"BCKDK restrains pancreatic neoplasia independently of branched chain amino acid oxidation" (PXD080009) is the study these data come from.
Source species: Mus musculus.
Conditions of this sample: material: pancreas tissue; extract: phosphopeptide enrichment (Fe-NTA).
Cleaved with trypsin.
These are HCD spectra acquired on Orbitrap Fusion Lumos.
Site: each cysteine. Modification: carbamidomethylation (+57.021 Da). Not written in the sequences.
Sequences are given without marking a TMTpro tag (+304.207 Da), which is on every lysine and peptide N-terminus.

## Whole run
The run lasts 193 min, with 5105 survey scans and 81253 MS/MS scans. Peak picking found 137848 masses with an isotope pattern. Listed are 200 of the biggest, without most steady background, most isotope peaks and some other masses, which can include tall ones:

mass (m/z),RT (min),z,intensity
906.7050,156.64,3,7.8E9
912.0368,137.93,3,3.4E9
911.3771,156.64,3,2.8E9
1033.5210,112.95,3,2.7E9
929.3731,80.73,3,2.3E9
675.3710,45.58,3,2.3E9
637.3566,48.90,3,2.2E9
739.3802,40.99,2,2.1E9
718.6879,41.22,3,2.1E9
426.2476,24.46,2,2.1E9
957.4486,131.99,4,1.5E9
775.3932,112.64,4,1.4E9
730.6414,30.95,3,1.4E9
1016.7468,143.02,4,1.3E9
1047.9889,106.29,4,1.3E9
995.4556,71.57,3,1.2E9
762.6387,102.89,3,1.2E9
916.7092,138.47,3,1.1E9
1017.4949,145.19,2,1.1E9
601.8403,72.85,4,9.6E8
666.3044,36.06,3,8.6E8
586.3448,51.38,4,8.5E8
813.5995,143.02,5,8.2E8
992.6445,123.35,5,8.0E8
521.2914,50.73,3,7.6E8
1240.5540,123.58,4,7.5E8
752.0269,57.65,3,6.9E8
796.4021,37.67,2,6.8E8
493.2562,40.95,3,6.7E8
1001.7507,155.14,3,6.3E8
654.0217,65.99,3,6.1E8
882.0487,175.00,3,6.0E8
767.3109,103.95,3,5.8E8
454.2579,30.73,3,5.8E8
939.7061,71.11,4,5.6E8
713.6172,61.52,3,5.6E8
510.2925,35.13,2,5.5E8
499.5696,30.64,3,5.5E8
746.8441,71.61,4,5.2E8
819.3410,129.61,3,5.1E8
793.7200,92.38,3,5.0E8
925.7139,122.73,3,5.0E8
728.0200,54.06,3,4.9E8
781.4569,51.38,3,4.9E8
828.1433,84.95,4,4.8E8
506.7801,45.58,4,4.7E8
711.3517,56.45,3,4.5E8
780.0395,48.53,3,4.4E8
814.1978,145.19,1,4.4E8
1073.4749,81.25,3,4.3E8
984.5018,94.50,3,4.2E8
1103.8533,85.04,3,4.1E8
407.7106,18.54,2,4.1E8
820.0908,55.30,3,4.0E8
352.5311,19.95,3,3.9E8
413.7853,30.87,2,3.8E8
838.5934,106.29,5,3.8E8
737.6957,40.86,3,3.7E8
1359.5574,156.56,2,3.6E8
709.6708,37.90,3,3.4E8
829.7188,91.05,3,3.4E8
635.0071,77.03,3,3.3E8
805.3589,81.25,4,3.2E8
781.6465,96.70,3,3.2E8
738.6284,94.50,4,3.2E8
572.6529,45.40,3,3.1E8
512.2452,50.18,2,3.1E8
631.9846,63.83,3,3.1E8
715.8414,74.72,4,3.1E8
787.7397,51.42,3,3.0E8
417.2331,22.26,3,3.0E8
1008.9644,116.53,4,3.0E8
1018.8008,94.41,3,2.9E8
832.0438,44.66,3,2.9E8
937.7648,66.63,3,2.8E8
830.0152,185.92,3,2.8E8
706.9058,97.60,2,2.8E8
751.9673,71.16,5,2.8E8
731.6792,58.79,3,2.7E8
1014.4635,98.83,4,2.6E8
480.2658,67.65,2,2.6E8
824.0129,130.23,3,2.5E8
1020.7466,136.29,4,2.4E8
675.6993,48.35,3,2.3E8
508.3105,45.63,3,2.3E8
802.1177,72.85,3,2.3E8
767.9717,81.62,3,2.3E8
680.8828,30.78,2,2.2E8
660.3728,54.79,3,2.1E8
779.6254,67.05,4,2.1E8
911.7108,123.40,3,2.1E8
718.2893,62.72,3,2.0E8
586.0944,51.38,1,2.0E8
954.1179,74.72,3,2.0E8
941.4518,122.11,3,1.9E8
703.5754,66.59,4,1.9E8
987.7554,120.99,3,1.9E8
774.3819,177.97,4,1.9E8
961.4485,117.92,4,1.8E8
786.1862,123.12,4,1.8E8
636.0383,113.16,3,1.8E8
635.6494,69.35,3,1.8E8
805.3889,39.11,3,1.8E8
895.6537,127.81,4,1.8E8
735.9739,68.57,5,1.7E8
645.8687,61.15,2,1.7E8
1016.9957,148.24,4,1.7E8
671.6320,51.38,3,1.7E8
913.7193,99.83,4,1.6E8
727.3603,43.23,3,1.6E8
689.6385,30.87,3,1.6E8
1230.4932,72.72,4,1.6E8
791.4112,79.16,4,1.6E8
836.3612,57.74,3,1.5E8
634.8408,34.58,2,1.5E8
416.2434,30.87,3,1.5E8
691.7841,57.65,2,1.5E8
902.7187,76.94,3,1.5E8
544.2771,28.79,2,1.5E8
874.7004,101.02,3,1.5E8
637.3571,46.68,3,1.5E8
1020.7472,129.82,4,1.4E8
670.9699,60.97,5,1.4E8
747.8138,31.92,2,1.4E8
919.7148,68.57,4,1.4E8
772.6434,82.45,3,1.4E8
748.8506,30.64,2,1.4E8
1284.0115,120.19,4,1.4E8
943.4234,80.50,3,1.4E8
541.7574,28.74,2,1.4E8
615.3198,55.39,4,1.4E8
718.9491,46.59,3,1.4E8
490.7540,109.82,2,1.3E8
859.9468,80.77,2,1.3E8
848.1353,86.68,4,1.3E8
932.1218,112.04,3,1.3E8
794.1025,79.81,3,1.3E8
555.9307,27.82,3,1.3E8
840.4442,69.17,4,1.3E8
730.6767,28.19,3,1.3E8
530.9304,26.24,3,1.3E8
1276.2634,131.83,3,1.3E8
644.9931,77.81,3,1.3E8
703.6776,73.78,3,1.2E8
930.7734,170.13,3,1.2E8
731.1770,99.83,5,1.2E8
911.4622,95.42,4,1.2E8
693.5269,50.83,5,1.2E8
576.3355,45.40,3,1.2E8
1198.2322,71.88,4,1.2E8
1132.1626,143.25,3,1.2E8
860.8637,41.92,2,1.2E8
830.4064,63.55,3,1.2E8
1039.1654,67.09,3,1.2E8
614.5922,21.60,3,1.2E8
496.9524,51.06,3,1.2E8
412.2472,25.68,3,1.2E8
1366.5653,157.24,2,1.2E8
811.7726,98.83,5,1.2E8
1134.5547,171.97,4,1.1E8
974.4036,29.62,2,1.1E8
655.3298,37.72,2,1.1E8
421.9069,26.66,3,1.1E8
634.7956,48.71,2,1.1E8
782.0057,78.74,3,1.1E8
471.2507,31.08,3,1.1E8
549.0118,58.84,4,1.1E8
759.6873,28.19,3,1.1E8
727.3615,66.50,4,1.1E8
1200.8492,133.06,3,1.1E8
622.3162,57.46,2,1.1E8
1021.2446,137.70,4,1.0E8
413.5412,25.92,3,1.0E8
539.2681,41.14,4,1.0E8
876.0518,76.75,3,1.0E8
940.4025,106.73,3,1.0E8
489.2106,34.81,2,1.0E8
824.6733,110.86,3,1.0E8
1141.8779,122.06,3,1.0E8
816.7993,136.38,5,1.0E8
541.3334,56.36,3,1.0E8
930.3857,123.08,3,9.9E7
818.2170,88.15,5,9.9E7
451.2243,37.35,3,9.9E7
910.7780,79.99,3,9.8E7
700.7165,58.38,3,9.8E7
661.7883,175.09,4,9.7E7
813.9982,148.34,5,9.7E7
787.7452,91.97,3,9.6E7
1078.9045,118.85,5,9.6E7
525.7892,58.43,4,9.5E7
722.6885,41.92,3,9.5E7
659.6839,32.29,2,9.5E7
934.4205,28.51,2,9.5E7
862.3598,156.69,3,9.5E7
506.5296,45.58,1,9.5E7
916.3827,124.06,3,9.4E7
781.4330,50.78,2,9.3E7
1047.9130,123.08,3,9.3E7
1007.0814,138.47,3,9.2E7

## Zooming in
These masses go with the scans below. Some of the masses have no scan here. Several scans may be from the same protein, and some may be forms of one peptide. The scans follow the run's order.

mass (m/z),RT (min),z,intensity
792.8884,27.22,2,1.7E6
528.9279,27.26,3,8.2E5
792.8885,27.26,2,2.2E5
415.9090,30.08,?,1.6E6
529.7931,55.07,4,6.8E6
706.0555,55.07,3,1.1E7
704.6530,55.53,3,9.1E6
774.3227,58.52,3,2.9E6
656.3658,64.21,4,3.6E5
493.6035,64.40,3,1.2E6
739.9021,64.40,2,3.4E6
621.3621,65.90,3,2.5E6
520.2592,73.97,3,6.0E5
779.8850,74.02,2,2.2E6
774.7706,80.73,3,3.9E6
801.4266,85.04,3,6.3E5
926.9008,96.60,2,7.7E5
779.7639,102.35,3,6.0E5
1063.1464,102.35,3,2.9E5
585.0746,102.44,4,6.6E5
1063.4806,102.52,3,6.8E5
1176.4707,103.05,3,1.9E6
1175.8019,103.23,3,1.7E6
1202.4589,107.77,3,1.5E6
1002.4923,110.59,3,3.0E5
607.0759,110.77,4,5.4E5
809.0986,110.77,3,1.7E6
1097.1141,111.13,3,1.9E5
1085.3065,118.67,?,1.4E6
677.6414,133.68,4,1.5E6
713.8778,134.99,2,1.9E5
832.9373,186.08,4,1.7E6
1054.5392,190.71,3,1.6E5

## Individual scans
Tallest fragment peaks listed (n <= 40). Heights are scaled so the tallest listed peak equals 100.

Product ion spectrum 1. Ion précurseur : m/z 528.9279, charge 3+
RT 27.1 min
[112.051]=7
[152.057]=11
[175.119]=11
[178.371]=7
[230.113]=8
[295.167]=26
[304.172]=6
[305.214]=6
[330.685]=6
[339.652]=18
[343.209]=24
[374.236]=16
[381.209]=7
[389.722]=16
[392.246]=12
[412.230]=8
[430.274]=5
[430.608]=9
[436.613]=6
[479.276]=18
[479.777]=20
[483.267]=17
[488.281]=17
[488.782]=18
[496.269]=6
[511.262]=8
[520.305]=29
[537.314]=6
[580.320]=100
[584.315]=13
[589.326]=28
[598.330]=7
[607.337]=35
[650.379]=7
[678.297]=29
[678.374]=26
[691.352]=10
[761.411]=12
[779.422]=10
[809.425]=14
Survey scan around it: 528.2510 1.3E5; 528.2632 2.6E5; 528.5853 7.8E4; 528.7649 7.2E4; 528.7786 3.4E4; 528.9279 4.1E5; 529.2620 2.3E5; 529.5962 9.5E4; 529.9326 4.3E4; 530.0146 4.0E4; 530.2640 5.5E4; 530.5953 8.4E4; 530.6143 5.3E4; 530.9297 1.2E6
Peptide matches:
#1 SQSATQPAS[Phospho]PAR	99%
Source protein: Alpha-ketoglutarate-dependent dioxygenase alkB homolog 3 (Alkbh3, Q8K1E6)
Ions assigned:
  175.119 y1
  230.113 internal-TQ
  305.214 cleaved tag
  339.652 y6²⁺
  343.209 y3
  392.246 b1
  412.230 y4-H3PO4
  483.267 y5-H3PO4
  496.269 precursor-H3PO4³⁺
  520.305 b2
  580.320 y6-H3PO4
  589.326 b3-H2O
  607.337 b3
  650.379 a4
  678.297 y6
  678.374 b4
  761.411 b5-H2O
  779.422 b5
  809.425 y8-H3PO4

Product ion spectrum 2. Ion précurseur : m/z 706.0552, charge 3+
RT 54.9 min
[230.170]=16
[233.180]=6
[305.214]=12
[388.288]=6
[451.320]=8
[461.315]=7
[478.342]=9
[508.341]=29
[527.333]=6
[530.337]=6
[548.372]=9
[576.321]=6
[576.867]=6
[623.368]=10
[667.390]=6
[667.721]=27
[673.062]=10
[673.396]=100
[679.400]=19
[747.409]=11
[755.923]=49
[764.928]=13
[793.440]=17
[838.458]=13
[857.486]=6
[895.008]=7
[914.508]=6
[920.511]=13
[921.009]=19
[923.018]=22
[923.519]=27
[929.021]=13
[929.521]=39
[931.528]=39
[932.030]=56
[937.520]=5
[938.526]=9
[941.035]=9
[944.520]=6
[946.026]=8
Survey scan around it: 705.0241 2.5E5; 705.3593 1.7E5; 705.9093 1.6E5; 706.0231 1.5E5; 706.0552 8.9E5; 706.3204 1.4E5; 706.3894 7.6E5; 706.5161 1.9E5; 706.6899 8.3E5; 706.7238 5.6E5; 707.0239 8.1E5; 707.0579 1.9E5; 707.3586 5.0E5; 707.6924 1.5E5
Peptide matches:
#1 RS[Phospho]RPLNAVSQDGK	90%
#2 RSRPLNAVS[Phospho]QDGK	5%
The doubt is over which residue is modified.
Source protein: Y-box-binding protein 3 (Ybx3, Q9JKB3)
Ions assigned for the leading candidate:
  305.214 cleaved tag
  451.320 y1
  461.315 b1
  508.341 y2
  530.337 b2-H3PO4
  623.368 y3
  673.396 precursor-H3PO4³⁺
  755.923 b11-H3PO4²⁺
  838.458 y5
  937.520 y6

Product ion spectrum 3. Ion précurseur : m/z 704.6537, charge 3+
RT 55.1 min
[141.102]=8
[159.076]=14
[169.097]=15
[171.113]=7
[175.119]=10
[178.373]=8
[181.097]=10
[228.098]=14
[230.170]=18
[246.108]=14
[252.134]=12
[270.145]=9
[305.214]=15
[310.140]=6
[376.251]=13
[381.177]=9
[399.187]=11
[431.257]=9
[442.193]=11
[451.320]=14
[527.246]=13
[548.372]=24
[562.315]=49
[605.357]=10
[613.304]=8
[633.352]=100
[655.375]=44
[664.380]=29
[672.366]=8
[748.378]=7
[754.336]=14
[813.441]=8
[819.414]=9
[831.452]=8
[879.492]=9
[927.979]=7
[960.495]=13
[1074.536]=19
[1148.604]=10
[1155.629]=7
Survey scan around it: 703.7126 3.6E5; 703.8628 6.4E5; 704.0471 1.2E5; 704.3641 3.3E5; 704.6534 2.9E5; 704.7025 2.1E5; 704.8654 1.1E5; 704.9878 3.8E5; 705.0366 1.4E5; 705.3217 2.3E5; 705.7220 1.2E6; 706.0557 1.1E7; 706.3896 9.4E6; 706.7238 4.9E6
Peptide matches:
#1 AGEAPTENPAPATEQSS[Phospho]A	65%
#2 AGEAPTENPAPATEQS[Phospho]SA	20%
#3 another sequence or form	15%
The doubt is over which residue is modified.
Source protein: Y-box-binding protein 3 (Ybx3, Q9JKB3)
Ions assigned for the leading candidate:
  159.076 y2-H3PO4
  246.108 y3-H3PO4
  252.134 internal-APT-H2O
  270.145 internal-APT
  305.214 cleaved tag
  376.251 b1
  399.187 internal-EAPT
  442.193 internal-PTEN
  527.246 internal-PATEQ
  562.315 b3
  605.357 a4
  633.352 b4
  813.441 b6-H2O
  831.452 b6
  960.495 b7
  1074.536 b8

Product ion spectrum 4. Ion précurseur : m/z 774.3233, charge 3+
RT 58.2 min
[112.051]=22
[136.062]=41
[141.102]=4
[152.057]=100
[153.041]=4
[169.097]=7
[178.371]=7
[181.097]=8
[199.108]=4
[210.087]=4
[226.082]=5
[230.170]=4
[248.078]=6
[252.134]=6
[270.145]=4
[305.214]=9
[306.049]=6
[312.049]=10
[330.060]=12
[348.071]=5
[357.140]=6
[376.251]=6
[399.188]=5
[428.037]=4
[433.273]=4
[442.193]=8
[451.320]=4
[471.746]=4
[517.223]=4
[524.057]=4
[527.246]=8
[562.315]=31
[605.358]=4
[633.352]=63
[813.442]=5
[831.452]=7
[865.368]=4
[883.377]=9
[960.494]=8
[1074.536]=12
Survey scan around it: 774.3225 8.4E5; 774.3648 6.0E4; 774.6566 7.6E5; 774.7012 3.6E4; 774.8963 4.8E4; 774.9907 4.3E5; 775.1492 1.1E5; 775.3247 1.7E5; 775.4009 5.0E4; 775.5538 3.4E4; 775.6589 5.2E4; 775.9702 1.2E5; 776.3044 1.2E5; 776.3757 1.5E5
Peptide matches:
#1 AGEAPTENPAPATEQS[Phospho]S[Phospho]AE	50%
#2 AGEAPTENPAPAT[Phospho]EQSS[Phospho]AE	20%
#3 AGEAPTENPAPAT[Phospho]EQS[Phospho]SAE	20%
The doubt is over which residue is modified.
Source protein: Y-box-binding protein 3 (Ybx3, Q9JKB3)
Ions assigned for the leading candidate:
  252.134 internal-APT-H2O
  270.145 internal-APT
  305.214 cleaved tag
  376.251 b1
  399.188 internal-EAPT
  433.273 b2
  442.193 internal-PTEN
  527.246 internal-PATEQ
  562.315 b3
  605.358 a4
  633.352 b4
  813.442 b6-H2O
  831.452 b6
  960.494 b7
  1074.536 b8

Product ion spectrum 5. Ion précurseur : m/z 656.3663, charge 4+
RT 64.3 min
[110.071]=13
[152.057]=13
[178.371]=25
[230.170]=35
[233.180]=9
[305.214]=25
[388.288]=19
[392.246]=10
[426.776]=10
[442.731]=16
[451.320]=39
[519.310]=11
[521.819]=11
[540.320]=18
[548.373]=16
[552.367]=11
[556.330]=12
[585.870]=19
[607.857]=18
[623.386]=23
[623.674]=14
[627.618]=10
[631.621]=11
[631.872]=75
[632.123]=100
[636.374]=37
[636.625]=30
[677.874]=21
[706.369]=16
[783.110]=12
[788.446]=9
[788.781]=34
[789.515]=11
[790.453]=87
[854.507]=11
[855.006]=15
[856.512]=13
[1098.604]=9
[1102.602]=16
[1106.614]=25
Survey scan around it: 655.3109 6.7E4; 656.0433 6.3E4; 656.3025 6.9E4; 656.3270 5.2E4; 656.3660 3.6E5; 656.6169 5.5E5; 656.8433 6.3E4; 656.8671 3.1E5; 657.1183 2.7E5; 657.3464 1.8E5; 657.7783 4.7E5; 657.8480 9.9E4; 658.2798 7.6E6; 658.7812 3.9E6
Peptide matches:
#1 SRPLNAVS[Phospho]QDGKETK	90%
Source protein: Y-box-binding protein 3 (Ybx3, Q9JKB3)
Ions assigned:
  305.214 cleaved tag
  392.246 b1
  451.320 y1
  521.819 b7²⁺
  552.367 y2
  556.330 b8-H3PO4²⁺
  585.870 y5²⁺
  631.872 precursor-H3PO4⁴⁺
  632.123 precursor-H3PO4⁴⁺ isotope
  677.874 b10-H3PO4²⁺

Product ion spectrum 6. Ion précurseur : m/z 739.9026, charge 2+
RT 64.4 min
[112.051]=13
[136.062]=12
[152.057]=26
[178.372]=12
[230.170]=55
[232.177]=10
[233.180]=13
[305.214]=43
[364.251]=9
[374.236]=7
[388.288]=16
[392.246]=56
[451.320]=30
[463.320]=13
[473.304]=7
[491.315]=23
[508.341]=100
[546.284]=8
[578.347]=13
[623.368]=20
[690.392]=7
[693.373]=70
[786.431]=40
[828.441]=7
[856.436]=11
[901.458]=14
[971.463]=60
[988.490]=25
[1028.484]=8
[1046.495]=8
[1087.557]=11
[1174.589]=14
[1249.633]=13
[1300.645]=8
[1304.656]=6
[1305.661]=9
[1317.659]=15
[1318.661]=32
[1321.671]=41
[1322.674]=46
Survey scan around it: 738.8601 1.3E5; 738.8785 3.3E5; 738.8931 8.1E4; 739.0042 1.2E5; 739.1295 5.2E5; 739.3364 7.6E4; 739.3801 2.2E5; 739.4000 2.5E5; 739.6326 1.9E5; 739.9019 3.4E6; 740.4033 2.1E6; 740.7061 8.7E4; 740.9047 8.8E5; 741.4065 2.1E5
Peptide matches:
#1 SVSDYDGK	99%
Source protein: Protein disulfide-isomerase (P4hb, P09103)
Ions assigned:
  305.214 cleaved tag
  364.251 a1
  392.246 b1
  451.320 y1
  463.320 a2
  473.304 b2-H2O
  491.315 b2
  508.341 y2
  578.347 b3
  623.368 y3
  693.373 b4
  786.431 y4
  828.441 a5
  856.436 b5
  901.458 y5
  971.463 b6
  988.490 y6
  1028.484 b7
  1087.557 y7

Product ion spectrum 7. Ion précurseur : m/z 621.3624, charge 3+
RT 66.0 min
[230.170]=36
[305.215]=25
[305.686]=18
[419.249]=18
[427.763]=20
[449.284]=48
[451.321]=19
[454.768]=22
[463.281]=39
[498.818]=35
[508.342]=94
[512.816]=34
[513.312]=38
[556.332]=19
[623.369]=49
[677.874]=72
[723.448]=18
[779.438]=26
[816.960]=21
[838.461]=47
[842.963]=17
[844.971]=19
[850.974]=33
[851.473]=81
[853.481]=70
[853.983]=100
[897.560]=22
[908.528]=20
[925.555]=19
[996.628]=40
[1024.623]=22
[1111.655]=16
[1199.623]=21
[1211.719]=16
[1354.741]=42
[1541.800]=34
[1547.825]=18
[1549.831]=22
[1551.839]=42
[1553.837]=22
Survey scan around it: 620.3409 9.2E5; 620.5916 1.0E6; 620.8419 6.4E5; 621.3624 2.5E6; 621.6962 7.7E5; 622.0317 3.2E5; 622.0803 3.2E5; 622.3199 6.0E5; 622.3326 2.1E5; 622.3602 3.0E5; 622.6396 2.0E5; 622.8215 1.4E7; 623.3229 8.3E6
Against scan 2, the neutral mass is about 254.08 Da lighter. The peaks in common include scan 2's y1, y2, y3 and y5.
Peptide matches:
#1 S[Dehydrated]RPLNAVSQDGK	90%
Source protein: Y-box-binding protein 3 (Ybx3, Q9JKB3)
Ions assigned:
  305.215 cleaved tag
  305.686 b3-NH3²⁺
  419.249 b5-NH3²⁺
  427.763 b5²⁺
  451.321 y1
  454.768 b6-NH3²⁺
  463.281 b6²⁺
  508.342 y2
  512.816 b7²⁺
  513.312 b2-NH3
  556.332 b8²⁺
  623.369 y3
  677.874 b10²⁺
  723.448 b4-NH3
  838.461 y5
  897.560 a6
  908.528 b6-NH3
  925.555 b6
  996.628 a7
  1024.623 b7
  1111.655 b8
  1354.741 b10

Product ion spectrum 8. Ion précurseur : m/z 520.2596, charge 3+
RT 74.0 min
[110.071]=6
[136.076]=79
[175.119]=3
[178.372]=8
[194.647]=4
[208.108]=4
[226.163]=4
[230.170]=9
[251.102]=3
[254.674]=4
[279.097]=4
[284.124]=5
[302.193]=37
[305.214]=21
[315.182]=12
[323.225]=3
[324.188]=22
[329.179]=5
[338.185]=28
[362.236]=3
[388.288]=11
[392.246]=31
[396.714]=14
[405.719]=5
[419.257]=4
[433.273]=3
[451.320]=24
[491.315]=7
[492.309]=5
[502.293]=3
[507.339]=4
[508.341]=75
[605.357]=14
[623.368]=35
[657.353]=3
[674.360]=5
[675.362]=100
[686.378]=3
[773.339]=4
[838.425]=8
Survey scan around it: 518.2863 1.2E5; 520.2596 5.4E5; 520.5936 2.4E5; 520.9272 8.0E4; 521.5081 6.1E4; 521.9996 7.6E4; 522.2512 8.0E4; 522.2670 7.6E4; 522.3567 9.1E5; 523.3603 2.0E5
Compared with scan 6, the neutral mass is about 79.97 Da heavier. Shared peaks include that scan's b1, b2, y1, y2 and y3. Shifted by that mass: that scan's b4 to 773.339.
Peptide matches:
#1 SVS[Phospho]DYDGK	99%
Source protein: Protein disulfide-isomerase (P4hb, P09103)
Ions assigned:
  136.076 immonium Y
  226.163 y1²⁺
  251.102 internal-DY-CO
  254.674 y2²⁺
  279.097 internal-DY
  305.214 cleaved tag
  392.246 b1
  451.320 y1
  491.315 b2
  508.341 y2
  605.357 y3-H2O
  623.368 y3
  675.362 b4-H3PO4
  773.339 b4
  838.425 b5-H3PO4

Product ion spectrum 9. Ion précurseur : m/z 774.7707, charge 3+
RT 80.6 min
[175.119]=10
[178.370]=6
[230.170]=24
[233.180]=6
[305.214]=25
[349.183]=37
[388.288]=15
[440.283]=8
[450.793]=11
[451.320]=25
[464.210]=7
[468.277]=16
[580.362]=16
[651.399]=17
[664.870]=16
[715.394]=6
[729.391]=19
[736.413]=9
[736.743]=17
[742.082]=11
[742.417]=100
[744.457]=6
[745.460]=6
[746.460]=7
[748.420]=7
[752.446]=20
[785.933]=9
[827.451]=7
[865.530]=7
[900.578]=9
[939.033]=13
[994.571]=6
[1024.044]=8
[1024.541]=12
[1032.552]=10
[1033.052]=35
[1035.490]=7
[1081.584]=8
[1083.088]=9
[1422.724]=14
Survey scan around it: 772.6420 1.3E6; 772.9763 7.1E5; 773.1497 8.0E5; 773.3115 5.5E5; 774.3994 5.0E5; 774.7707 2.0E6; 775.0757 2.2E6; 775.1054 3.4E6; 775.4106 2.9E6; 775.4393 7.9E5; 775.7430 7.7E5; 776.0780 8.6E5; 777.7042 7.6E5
Peptide matches:
#1 YKPESDELTAEK	99%
Source protein: Protein disulfide-isomerase (P4hb, P09103)
Ions assigned:
  305.214 cleaved tag
  440.283 a1
  450.793 b2²⁺
  451.320 y1
  468.277 b1
  580.362 y2
  651.399 y3
  664.870 b6²⁺
  729.391 b7²⁺
  752.446 y4
  785.933 b8²⁺
  827.451 b9-H2O²⁺
  865.530 y5
  900.578 b2
  994.571 y6
  1422.724 y10

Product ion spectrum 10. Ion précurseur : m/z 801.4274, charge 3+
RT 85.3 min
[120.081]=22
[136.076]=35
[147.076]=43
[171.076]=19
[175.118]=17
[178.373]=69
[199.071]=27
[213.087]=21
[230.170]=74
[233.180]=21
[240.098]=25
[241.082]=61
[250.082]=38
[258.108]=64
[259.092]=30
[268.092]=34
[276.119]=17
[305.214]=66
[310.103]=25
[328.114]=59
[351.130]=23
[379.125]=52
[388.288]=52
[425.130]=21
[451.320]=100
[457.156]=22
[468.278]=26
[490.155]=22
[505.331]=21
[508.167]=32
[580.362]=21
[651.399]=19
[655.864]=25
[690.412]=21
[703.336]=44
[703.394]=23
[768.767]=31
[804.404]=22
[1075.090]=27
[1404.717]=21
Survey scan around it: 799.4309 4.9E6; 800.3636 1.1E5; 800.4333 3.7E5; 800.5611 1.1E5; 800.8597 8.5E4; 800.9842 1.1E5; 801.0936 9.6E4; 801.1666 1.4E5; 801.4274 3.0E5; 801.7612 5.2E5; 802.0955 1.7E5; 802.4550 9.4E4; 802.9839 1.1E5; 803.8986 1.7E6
Compared with scan 9, this peptide measures about 79.97 Da heavier. Shared peaks include scan 9's b1, y1, y2 and y3.
Peptide matches:
#1 YKPES[Phospho]DELTAEK	90%
#2 YKPESDELT[Phospho]AEK	5%
The doubt is over which residue is modified.
Source protein: Protein disulfide-isomerase (P4hb, P09103)
Ions assigned for the leading candidate:
  136.076 immonium Y
  305.214 cleaved tag
  451.320 y1
  468.278 b1
  580.362 y2
  651.399 y3
  655.864 b6-H3PO4²⁺
  768.767 precursor-H3PO4³⁺
  1404.717 y10-H3PO4

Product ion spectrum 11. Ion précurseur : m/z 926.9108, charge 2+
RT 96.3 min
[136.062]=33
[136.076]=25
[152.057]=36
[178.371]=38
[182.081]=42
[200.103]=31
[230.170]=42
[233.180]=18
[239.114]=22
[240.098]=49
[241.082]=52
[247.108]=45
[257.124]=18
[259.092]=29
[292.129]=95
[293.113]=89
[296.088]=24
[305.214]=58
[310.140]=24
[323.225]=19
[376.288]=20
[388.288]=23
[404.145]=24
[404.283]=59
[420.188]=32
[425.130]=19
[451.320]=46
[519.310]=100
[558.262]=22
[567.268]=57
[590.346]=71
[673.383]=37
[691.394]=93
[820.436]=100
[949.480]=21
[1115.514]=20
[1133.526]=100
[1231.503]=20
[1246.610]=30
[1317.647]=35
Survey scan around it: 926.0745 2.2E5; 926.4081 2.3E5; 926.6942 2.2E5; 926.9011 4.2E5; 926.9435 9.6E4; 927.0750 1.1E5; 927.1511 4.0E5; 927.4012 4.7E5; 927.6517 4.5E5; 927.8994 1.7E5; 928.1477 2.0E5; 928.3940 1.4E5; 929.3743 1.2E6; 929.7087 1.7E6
Peptide matches:
#1 VDATEES[Phospho]DLAQQY	99%
Source protein: Protein disulfide-isomerase (P4hb, P09103)
Ions assigned:
  136.076 immonium Y
  182.081 y1
  200.103 internal-AQ
  241.082 internal-EE-H2O
  257.124 internal-QQ
  259.092 internal-EE
  292.129 y2-H2O
  293.113 y2-NH3
  305.214 cleaved tag
  310.140 y2
  376.288 a1
  404.283 b1
  420.188 y3-H2O
  519.310 b2
  590.346 b3
  673.383 b4-H2O
  691.394 b4
  820.436 b5
  949.480 b6
  1133.526 b8-H3PO4
  1231.503 b8
  1246.610 b9-H3PO4
  1317.647 b10-H3PO4

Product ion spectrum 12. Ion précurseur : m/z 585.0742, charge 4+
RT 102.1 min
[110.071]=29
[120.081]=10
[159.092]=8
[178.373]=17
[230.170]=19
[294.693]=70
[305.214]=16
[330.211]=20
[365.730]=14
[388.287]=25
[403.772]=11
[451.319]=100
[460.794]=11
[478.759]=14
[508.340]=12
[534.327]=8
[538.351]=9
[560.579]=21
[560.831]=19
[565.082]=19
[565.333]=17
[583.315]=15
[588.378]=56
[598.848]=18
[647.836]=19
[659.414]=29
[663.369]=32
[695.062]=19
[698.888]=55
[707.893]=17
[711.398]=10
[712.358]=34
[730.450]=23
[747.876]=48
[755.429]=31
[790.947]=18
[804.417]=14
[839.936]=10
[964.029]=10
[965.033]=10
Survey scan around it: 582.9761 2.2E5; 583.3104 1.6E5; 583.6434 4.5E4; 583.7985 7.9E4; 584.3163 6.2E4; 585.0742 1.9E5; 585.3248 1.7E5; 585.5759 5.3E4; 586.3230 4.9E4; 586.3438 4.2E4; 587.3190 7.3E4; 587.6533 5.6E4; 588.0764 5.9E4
Peptide matches:
#1 KS[Phospho]NFEEALAAHK	99%
Source protein: Protein disulfide-isomerase (P4hb, P09103)
Ions assigned:
  110.071 immonium H
  120.081 immonium F
  294.693 y2²⁺
  305.214 cleaved tag
  330.211 y3²⁺
  365.730 y4²⁺
  403.772 b2-H3PO4²⁺
  451.319 y1
  460.794 b3-H3PO4²⁺
  534.327 b4-H3PO4²⁺
  560.579 precursor-H3PO4⁴⁺
  560.831 precursor-H3PO4⁴⁺ isotope
  583.315 b4²⁺
  588.378 y2
  598.848 b5-H3PO4²⁺
  647.836 b5²⁺
  659.414 y3
  663.369 b6-H3PO4²⁺
  698.888 b7-H3PO4²⁺
  712.358 b6²⁺
  730.450 y4
  747.876 b7²⁺
  755.429 b8-H3PO4²⁺
  790.947 b9-H3PO4²⁺
  804.417 b8²⁺
  839.936 b9²⁺

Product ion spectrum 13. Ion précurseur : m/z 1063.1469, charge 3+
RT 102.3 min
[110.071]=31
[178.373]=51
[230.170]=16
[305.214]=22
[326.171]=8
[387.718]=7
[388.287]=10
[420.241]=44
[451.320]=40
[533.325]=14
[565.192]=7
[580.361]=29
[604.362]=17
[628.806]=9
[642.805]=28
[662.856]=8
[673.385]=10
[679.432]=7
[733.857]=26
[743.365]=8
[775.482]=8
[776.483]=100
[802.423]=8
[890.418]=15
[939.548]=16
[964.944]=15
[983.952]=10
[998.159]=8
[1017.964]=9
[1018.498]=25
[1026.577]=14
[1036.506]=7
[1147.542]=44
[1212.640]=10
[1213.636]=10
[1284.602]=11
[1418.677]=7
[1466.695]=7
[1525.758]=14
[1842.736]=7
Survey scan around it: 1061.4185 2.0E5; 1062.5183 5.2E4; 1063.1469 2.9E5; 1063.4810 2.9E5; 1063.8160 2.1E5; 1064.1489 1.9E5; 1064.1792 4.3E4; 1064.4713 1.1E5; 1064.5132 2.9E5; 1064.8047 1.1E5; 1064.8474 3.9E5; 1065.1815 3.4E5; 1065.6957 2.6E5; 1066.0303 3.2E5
Peptide matches:
#1 DIAS[Phospho]ETDEHLS[Phospho]PTDGESYPVEK	75%
#2 DIASET[Phospho]DEHLS[Phospho]PTDGESYPVEK	20%
The doubt is over which residue is modified.
Source protein: A-kinase anchor protein 17B (Akap17b, A2A3V1)
Ions assigned for the leading candidate:
  110.071 immonium H
  305.214 cleaved tag
  326.171 internal-PVE
  420.241 b1
  451.320 y1
  533.325 b2
  580.361 y2
  604.362 b3
  642.805 b9-H3PO4²⁺
  673.385 b4-H3PO4
  679.432 y3
  776.483 y4
  802.423 b5-H3PO4
  939.548 y5
  1018.498 b7-H3PO4
  1026.577 y6
  1147.542 b8-H3PO4
  1212.640 y8
  1213.636 y8 isotope
  1284.602 b9-H3PO4
  1525.758 y11
  1842.736 b13-H2O

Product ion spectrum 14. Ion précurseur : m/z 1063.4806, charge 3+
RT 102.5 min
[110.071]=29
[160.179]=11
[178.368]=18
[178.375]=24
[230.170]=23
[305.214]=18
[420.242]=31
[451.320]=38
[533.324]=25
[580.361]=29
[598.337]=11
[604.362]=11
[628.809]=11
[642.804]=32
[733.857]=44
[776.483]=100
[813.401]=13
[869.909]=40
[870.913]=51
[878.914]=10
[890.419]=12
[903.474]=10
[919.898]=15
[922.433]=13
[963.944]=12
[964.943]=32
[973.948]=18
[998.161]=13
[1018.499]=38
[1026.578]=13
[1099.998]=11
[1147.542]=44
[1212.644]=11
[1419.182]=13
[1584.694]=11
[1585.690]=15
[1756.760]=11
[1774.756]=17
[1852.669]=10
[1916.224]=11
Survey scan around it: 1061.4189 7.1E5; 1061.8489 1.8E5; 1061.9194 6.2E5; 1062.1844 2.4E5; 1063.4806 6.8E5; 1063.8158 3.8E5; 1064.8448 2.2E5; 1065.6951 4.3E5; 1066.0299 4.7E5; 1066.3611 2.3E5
Peptide matches:
#1 DIAS[Phospho]ETDEHLS[Phospho]PTDGESYPVEK at M+1	60%
#2 DIASET[Phospho]DEHLS[Phospho]PTDGESYPVEK at M+1	30%
#3 DIAS[Phospho]ETDEHLSPT[Phospho]DGESYPVEK at M+1	5%
The doubt is over which residue is modified.
Source protein: A-kinase anchor protein 17B (Akap17b, A2A3V1)
Ions assigned for the leading candidate:
  110.071 immonium H
  305.214 cleaved tag
  420.242 b1
  451.320 y1
  533.324 b2
  580.361 y2
  604.362 b3
  642.804 b9-H3PO4²⁺
  776.483 y4
  903.474 b6-H3PO4
  1018.499 b7-H3PO4
  1026.578 y6
  1147.542 b8-H3PO4
  1212.644 y8

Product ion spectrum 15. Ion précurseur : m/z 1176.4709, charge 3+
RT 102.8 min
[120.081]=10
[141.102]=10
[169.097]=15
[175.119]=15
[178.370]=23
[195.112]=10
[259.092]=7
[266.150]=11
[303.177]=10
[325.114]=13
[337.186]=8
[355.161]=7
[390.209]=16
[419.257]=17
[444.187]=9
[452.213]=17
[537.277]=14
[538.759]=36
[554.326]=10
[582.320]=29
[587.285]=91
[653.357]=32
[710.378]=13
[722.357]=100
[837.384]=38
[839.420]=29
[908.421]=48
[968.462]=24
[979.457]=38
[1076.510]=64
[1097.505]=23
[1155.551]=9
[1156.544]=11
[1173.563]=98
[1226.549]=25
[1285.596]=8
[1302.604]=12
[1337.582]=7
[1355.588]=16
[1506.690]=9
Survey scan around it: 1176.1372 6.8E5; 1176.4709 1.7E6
Peptide matches:
#1 NYAGEEEEEGS[Phospho]GS[Phospho]SEGFEPPAADGQFSGAR at M+2	35%
#2 NYAGEEEEEGS[Phospho]GSS[Phospho]EGFEPPAADGQFSGAR at M+2	35%
#3 NYAGEEEEEGSGS[Phospho]S[Phospho]EGFEPPAADGQFSGAR at M+2	25%
The doubt is over which residue is modified.
Source protein: Y-box-binding protein 3 (Ybx3, Q9JKB3)
Ions assigned for the leading candidate:
  120.081 immonium F
  141.102 internal-PA-CO
  169.097 internal-PA
  175.119 y1
  195.112 internal-PP
  259.092 internal-EE
  266.150 internal-PPA
  303.177 y3
  337.186 internal-PPAA
  355.161 internal-PAAD
  390.209 y4
  419.257 b1
  452.213 internal-PPAAD
  537.277 y5
  538.759 y11²⁺
  554.326 a2
  582.320 b2
  587.285 y12²⁺
  653.357 b3
  710.378 b4
  722.357 y7
  837.384 y8
  839.420 b5
  908.421 y9
  968.462 b6
  979.457 y10
  1076.510 y11
  1097.505 b7
  1155.551 y12-H2O
  1156.544 y12-NH3
  1173.563 y12
  1226.549 b8
  1302.604 y13
  1337.582 b9-H2O
  1355.588 b9
  1506.690 y15

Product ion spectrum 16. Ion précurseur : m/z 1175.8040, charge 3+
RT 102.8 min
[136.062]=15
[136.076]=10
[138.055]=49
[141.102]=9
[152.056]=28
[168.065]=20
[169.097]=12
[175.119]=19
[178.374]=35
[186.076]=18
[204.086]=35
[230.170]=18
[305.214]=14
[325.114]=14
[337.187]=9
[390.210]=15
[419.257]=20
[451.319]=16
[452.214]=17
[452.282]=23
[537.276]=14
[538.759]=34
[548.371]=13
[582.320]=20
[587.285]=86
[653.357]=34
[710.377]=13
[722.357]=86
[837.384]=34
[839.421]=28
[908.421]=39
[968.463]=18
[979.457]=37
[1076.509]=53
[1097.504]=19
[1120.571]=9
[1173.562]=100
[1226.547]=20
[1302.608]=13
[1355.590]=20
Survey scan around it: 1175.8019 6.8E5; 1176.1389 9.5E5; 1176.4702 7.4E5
Peptide matches:
#1 NYAGEEEEEGS[Phospho]GSS[Phospho]EGFEPPAADGQFSGAR	35%
#2 NYAGEEEEEGSGS[Phospho]S[Phospho]EGFEPPAADGQFSGAR	35%
#3 NYAGEEEEEGS[Phospho]GS[Phospho]SEGFEPPAADGQFSGAR	30%
The doubt is over which residue is modified.
Source protein: Y-box-binding protein 3 (Ybx3, Q9JKB3)
Ions assigned for the leading candidate:
  136.076 immonium Y
  141.102 internal-PA-CO
  169.097 internal-PA
  175.119 y1
  305.214 cleaved tag
  337.187 internal-PPAA
  390.210 y4
  419.257 b1
  452.214 internal-PPAAD
  537.276 y5
  538.759 y11²⁺
  582.320 b2
  587.285 y12²⁺
  653.357 b3
  710.377 b4
  722.357 y7
  837.384 y8
  839.421 b5
  908.421 y9
  968.463 b6
  979.457 y10
  1076.509 y11
  1097.504 b7
  1173.562 y12
  1226.547 b8
  1302.608 y13
  1355.590 b9

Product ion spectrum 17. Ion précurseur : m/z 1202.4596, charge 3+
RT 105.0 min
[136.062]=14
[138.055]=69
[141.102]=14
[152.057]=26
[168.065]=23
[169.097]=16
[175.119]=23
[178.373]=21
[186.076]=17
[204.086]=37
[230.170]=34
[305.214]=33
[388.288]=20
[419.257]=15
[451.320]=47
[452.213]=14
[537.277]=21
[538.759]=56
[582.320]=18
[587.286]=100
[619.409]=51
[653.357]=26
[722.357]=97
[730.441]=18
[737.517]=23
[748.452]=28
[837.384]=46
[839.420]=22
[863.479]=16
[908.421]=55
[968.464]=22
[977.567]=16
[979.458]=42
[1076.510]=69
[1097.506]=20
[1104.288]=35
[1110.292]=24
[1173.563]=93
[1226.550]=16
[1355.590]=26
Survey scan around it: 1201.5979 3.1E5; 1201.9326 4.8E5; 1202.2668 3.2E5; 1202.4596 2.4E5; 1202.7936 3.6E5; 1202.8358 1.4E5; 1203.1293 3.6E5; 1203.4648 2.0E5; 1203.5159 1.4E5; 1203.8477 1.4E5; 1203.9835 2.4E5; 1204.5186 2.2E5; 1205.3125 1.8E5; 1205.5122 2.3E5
Peptide matches:
#1 NYAGEEEEEGS[Phospho]GS[Phospho]S[Phospho]EGFEPPAADGQFSGAR	90%
Source protein: Y-box-binding protein 3 (Ybx3, Q9JKB3)
Ions assigned:
  141.102 internal-PA-CO
  169.097 internal-PA
  175.119 y1
  305.214 cleaved tag
  419.257 b1
  452.213 internal-PPAAD
  537.277 y5
  538.759 y11²⁺
  582.320 b2
  587.286 y12²⁺
  653.357 b3
  722.357 y7
  837.384 y8
  839.420 b5
  908.421 y9
  968.464 b6
  979.458 y10
  1076.510 y11
  1097.506 b7
  1173.563 y12
  1226.550 b8
  1355.590 b9

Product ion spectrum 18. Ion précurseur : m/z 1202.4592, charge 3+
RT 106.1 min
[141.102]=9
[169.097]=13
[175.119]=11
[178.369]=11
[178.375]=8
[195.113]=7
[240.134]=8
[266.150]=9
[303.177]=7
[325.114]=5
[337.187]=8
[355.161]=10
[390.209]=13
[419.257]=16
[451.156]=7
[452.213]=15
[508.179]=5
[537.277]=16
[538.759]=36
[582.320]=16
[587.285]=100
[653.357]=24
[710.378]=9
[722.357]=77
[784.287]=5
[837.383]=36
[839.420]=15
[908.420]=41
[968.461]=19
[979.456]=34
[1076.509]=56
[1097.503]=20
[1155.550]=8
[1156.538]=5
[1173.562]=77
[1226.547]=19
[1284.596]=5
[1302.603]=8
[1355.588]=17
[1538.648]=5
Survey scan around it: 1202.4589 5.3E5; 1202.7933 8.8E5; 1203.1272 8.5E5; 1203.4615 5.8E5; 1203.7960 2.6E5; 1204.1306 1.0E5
Same precursor as scan 17. Recurring here: scan 17's y7, y8, y9, y10, y11, y11²⁺, y12 and y12²⁺.
Peptide matches:
#1 NYAGEEEEEGS[Phospho]GS[Phospho]S[Phospho]EGFEPPAADGQFSGAR	90%
Source protein: Y-box-binding protein 3 (Ybx3, Q9JKB3)
Ions assigned:
  141.102 internal-PA-CO
  169.097 internal-PA
  175.119 y1
  195.113 internal-PP
  240.134 internal-PAA
  266.150 internal-PPA
  303.177 y3
  337.187 internal-PPAA
  355.161 internal-PAAD
  390.209 y4
  419.257 b1
  452.213 internal-PPAAD
  537.277 y5
  538.759 y11²⁺
  582.320 b2
  587.285 y12²⁺
  653.357 b3
  710.378 b4
  722.357 y7
  837.383 y8
  839.420 b5
  908.420 y9
  968.461 b6
  979.456 y10
  1076.509 y11
  1097.503 b7
  1155.550 y12-H2O
  1156.538 y12-NH3
  1173.562 y12
  1226.547 b8
  1284.596 y13-H2O
  1302.603 y13
  1355.588 b9
  1538.648 b12-H3PO4

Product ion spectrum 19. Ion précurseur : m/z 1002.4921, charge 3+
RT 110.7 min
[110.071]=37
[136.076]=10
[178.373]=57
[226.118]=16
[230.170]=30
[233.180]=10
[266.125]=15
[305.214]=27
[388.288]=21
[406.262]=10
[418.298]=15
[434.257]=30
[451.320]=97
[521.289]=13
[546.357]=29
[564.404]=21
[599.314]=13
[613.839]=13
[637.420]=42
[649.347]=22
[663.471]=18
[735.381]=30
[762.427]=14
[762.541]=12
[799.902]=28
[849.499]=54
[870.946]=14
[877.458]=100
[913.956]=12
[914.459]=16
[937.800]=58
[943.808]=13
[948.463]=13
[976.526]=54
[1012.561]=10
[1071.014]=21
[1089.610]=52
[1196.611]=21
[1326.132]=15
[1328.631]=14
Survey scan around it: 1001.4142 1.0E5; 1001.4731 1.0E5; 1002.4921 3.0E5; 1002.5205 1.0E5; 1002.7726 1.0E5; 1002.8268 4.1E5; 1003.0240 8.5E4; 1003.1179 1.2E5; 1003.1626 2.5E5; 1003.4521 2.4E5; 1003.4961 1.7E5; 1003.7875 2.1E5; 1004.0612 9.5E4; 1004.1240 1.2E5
Peptide matches:
#1 ESQIDVLHQDELDS[Phospho]YPDSVK	99%
Source protein: Nectin-3 (Nectin3, Q9JLB9)
Ions assigned:
  110.071 immonium H
  136.076 immonium Y
  266.125 internal-HQ
  305.214 cleaved tag
  406.262 a1
  434.257 b1
  451.320 y1
  521.289 b2
  613.839 b8²⁺
  637.420 y3
  649.347 b3
  735.381 b10²⁺
  762.427 b4
  799.902 b11²⁺
  849.499 y5
  877.458 b5
  913.956 b13²⁺
  914.459 b13²⁺ isotope
  948.463 b14-H3PO4²⁺
  976.526 b6
  1012.561 y6
  1089.610 b7
  1196.611 y8-H3PO4

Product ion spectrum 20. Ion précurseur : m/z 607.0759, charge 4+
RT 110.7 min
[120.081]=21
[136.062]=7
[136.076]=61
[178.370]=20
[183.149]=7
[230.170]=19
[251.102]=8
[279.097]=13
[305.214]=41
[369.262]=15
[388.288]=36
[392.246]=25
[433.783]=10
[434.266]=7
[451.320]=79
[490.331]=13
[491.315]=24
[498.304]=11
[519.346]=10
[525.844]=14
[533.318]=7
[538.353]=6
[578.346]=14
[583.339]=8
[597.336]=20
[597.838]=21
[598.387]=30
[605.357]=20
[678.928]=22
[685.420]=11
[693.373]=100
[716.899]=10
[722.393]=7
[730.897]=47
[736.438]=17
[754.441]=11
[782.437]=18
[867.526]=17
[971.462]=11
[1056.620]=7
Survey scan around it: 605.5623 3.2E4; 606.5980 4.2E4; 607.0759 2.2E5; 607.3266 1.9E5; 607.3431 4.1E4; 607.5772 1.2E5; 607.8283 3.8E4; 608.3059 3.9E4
Compared with scan 8, this peptide measures about 866.52 Da heavier. The peaks in common include that scan's b1, b2 and y1.
Peptide matches:
#1 SVSDYDGKLS[Phospho]SFK	98%
Source protein: Protein disulfide-isomerase (P4hb, P09103)
Ions assigned:
  120.081 immonium F
  136.076 immonium Y
  251.102 internal-DY-CO
  279.097 internal-DY
  305.214 cleaved tag
  392.246 b1
  434.266 y5-H3PO4²⁺
  451.320 y1
  490.331 internal-GK
  491.315 b2
  578.346 b3
  598.387 y2
  605.357 internal-DGK
  678.928 y7-H3PO4²⁺
  685.420 y3
  693.373 b4
  730.897 b8²⁺
  736.438 y8-H3PO4²⁺
  754.441 y4-H3PO4
  867.526 y5-H3PO4
  971.462 b6

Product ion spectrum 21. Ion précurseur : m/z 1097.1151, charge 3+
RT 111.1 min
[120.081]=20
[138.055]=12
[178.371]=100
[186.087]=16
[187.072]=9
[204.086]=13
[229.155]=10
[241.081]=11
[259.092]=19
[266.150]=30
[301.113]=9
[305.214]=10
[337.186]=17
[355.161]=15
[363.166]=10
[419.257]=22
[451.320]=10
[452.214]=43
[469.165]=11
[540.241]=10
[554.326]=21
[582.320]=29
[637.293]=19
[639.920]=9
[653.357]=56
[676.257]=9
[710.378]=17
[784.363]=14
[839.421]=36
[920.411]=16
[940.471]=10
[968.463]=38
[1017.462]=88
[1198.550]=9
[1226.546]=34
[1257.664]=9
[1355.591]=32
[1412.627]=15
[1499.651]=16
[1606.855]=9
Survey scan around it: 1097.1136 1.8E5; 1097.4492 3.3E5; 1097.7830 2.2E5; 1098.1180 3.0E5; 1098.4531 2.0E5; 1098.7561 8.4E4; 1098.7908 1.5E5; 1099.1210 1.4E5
Peptide matches:
#1 NYAGEEEEEGSGS[Phospho]SEGFEPPAADGQFSGA	45%
#2 NYAGEEEEEGSGSS[Phospho]EGFEPPAADGQFSGA	40%
#3 another sequence or form	15%
The doubt is over which residue is modified.
Source protein: Y-box-binding protein 3 (Ybx3, Q9JKB3)
Ions assigned for the leading candidate:
  120.081 immonium F
  186.087 internal-GQ
  187.072 internal-GE
  241.081 internal-EE-H2O
  259.092 internal-EE
  266.150 internal-PPA
  301.113 internal-DGQ
  305.214 cleaved tag
  337.186 internal-PPAA
  355.161 internal-PAAD
  363.166 y4-H2O
  419.257 b1
  452.214 internal-PPAAD
  540.241 internal-PAADGQ
  554.326 a2
  582.320 b2
  653.357 b3
  710.378 b4
  839.421 b5
  920.411 y10
  940.471 a6
  968.463 b6
  1017.462 y11
  1198.550 a8
  1226.546 b8
  1355.591 b9
  1499.651 b11

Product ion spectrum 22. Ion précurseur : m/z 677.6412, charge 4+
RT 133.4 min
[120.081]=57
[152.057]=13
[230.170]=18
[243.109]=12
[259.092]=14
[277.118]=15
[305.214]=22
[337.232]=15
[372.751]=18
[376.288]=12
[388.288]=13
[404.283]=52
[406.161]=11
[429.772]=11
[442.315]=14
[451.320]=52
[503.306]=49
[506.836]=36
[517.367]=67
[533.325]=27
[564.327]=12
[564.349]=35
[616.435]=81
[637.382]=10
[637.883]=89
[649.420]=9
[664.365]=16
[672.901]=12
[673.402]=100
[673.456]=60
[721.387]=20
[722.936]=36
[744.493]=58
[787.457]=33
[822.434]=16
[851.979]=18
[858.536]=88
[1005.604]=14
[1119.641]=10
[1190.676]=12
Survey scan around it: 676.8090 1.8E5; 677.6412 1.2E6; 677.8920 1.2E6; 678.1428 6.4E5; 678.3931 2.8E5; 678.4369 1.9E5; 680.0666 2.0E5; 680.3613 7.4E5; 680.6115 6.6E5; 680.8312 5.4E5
Peptide matches:
#1 VLVGANFEEVAFDEKK	99%
Source protein: Protein disulfide-isomerase (P4hb, P09103)
Ions assigned:
  120.081 immonium F
  243.109 internal-GAN
  259.092 internal-EE
  277.118 internal-FE
  305.214 cleaved tag
  376.288 a1
  404.283 b1
  406.161 internal-FEE
  442.315 y2²⁺
  451.320 y1
  506.836 y3²⁺
  517.367 b2
  564.349 y4²⁺
  616.435 b3
  637.883 y5²⁺
  673.402 y6²⁺
  673.456 b4
  722.936 y7²⁺
  744.493 b5
  787.457 y8²⁺
  851.979 y9²⁺
  858.536 b6
  1005.604 b7

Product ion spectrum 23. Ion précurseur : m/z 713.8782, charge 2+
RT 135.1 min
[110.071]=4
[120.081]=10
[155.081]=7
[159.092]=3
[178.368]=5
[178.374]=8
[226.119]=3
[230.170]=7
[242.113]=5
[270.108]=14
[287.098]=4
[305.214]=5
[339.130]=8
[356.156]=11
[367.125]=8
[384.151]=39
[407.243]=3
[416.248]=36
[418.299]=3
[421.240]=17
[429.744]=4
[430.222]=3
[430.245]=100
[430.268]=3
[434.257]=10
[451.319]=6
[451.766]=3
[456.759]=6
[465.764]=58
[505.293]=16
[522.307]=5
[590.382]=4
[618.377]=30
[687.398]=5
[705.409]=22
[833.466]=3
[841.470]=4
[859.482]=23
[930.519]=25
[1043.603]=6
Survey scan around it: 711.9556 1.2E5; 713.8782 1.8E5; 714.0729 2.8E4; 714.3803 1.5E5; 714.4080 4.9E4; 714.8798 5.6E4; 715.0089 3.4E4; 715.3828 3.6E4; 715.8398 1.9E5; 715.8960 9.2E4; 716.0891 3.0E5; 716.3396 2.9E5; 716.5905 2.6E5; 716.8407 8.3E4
Peptide matches: no reliable match

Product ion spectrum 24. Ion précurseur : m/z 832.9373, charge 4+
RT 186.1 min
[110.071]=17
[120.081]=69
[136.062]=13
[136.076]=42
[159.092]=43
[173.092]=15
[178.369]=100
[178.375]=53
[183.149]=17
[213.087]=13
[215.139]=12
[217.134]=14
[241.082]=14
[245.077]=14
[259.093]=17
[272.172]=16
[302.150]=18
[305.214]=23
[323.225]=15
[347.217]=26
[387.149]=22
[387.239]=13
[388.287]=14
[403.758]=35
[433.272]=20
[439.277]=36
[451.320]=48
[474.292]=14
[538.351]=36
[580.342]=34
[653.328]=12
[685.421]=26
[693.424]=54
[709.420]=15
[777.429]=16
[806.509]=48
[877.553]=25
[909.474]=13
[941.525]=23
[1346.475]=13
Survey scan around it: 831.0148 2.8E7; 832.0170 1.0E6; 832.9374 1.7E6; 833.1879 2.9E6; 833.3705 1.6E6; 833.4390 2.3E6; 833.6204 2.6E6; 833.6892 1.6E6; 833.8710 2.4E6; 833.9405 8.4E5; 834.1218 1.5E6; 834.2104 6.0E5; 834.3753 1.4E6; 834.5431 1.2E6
Peptide matches:
#1 QFLLAAEAIDDIPFGITSNS[Phospho]GVFSK	50%
#2 QFLLAAEAIDDIPFGITS[Phospho]NSGVFSK	25%
#3 QFLLAAEAIDDIPFGIT[Phospho]SNSGVFSK	15%
The doubt is over which residue is modified.
Source protein: Protein disulfide-isomerase (P4hb, P09103)
Ions assigned for the leading candidate:
  120.081 immonium F
  302.150 internal-PFG
  305.214 cleaved tag
  433.272 b1
  451.320 y1
  538.351 y2
  580.342 b2
  685.421 y3
  693.424 b3
  806.509 b4
  877.553 b5

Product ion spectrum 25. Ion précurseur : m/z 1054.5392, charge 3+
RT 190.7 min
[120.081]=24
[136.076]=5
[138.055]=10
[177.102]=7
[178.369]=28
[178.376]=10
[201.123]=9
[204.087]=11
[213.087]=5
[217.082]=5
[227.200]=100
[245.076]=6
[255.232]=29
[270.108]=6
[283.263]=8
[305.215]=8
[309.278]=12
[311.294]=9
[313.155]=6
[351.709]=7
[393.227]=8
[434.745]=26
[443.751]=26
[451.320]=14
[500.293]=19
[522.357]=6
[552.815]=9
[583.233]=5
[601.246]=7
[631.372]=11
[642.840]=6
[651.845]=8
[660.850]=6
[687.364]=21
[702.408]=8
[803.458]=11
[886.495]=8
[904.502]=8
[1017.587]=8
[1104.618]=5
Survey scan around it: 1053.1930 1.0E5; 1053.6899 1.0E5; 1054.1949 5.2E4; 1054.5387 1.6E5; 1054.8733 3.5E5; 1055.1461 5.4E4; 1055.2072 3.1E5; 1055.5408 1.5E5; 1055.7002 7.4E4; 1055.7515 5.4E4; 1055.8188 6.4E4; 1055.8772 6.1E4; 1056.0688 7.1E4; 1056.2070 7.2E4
Peptide matches:
#1 TGPAATTLSDTAAAESLVDSSEVTVIGFF	90%
Source protein: Protein disulfide-isomerase (P4hb, P09103)
Ions assigned:
  120.081 immonium F
  305.215 cleaved tag
  313.155 y2
  631.372 b4
  702.408 b5
  803.458 b6
  886.495 b7-H2O
  904.502 b7
  1017.587 b8
  1104.618 b9

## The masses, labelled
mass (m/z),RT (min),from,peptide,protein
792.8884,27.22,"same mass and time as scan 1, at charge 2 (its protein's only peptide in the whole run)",SQSATQPAS[Phospho]PAR,Alkbh3 (rests on one peptide)
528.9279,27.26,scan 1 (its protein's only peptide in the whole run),SQSATQPAS[Phospho]PAR,Alkbh3 (rests on one peptide)
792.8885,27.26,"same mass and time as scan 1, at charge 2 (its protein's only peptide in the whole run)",SQSATQPAS[Phospho]PAR,Alkbh3 (rests on one peptide)
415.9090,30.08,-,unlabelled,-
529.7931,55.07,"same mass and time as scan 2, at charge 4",RS[Phospho]RPLNAVSQDGK (site uncertain),Ybx3
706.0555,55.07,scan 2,RS[Phospho]RPLNAVSQDGK (site uncertain),Ybx3
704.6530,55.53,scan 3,AGEAPTENPAPATEQSS[Phospho]A (site uncertain),Ybx3
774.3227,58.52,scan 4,AGEAPTENPAPATEQS[Phospho]S[Phospho]AE (site uncertain),Ybx3
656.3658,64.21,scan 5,SRPLNAVS[Phospho]QDGKETK,Ybx3
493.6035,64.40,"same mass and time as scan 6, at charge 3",SVSDYDGK,P4hb
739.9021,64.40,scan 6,SVSDYDGK,P4hb
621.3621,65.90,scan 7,S[Dehydrated]RPLNAVSQDGK,Ybx3
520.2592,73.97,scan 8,SVS[Phospho]DYDGK,P4hb
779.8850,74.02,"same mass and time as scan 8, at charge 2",SVS[Phospho]DYDGK,P4hb
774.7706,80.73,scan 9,YKPESDELTAEK,P4hb
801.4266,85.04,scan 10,YKPES[Phospho]DELTAEK (site uncertain),P4hb
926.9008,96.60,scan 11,VDATEES[Phospho]DLAQQY,P4hb
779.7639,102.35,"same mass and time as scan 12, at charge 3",KS[Phospho]NFEEALAAHK,P4hb
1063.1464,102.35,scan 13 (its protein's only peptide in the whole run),DIAS[Phospho]ETDEHLS[Phospho]PTDGESYPVEK (site uncertain),Akap17b (rests on one peptide)
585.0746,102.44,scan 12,KS[Phospho]NFEEALAAHK,P4hb
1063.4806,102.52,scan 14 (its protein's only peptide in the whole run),DIAS[Phospho]ETDEHLS[Phospho]PTDGESYPVEK at M+1 (site uncertain),Akap17b (rests on one peptide)
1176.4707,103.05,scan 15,NYAGEEEEEGS[Phospho]GS[Phospho]SEGFEPPAADGQFSGAR at M+2 (site uncertain),Ybx3
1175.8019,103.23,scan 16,NYAGEEEEEGS[Phospho]GSS[Phospho]EGFEPPAADGQFSGAR (site uncertain),Ybx3
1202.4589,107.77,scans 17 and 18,NYAGEEEEEGS[Phospho]GS[Phospho]S[Phospho]EGFEPPAADGQFSGAR,Ybx3
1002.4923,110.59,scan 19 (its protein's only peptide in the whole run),ESQIDVLHQDELDS[Phospho]YPDSVK,Nectin3 (rests on one peptide)
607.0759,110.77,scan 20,SVSDYDGKLS[Phospho]SFK,P4hb
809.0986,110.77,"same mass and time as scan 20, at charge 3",SVSDYDGKLS[Phospho]SFK,P4hb
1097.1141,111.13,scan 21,NYAGEEEEEGSGS[Phospho]SEGFEPPAADGQFSGA (site uncertain),Ybx3
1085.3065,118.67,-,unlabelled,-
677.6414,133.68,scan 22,VLVGANFEEVAFDEKK,P4hb
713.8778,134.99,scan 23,unlabelled,-
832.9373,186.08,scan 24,QFLLAAEAIDDIPFGITSNS[Phospho]GVFSK (site uncertain),P4hb
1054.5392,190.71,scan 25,TGPAATTLSDTAAAESLVDSSEVTVIGFF,P4hb

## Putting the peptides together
- Scans 2, 3, 4, 5, 7, 15, 16, 17, 18 and 21: 7 peptides of Y-box-binding protein 3 (Ybx3, Q9JKB3). These scans cover residues 183-212 and 327-361 of its 361 residues.
- Scans 6, 8, 9, 10, 11, 12, 20, 22, 24 and 25: 8 peptides of Protein disulfide-isomerase (P4hb, P09103). These scans cover residues 33-44, 84-96, 135-163, 173-197, 266-278, 329-340 and 373-388 of its 509 residues.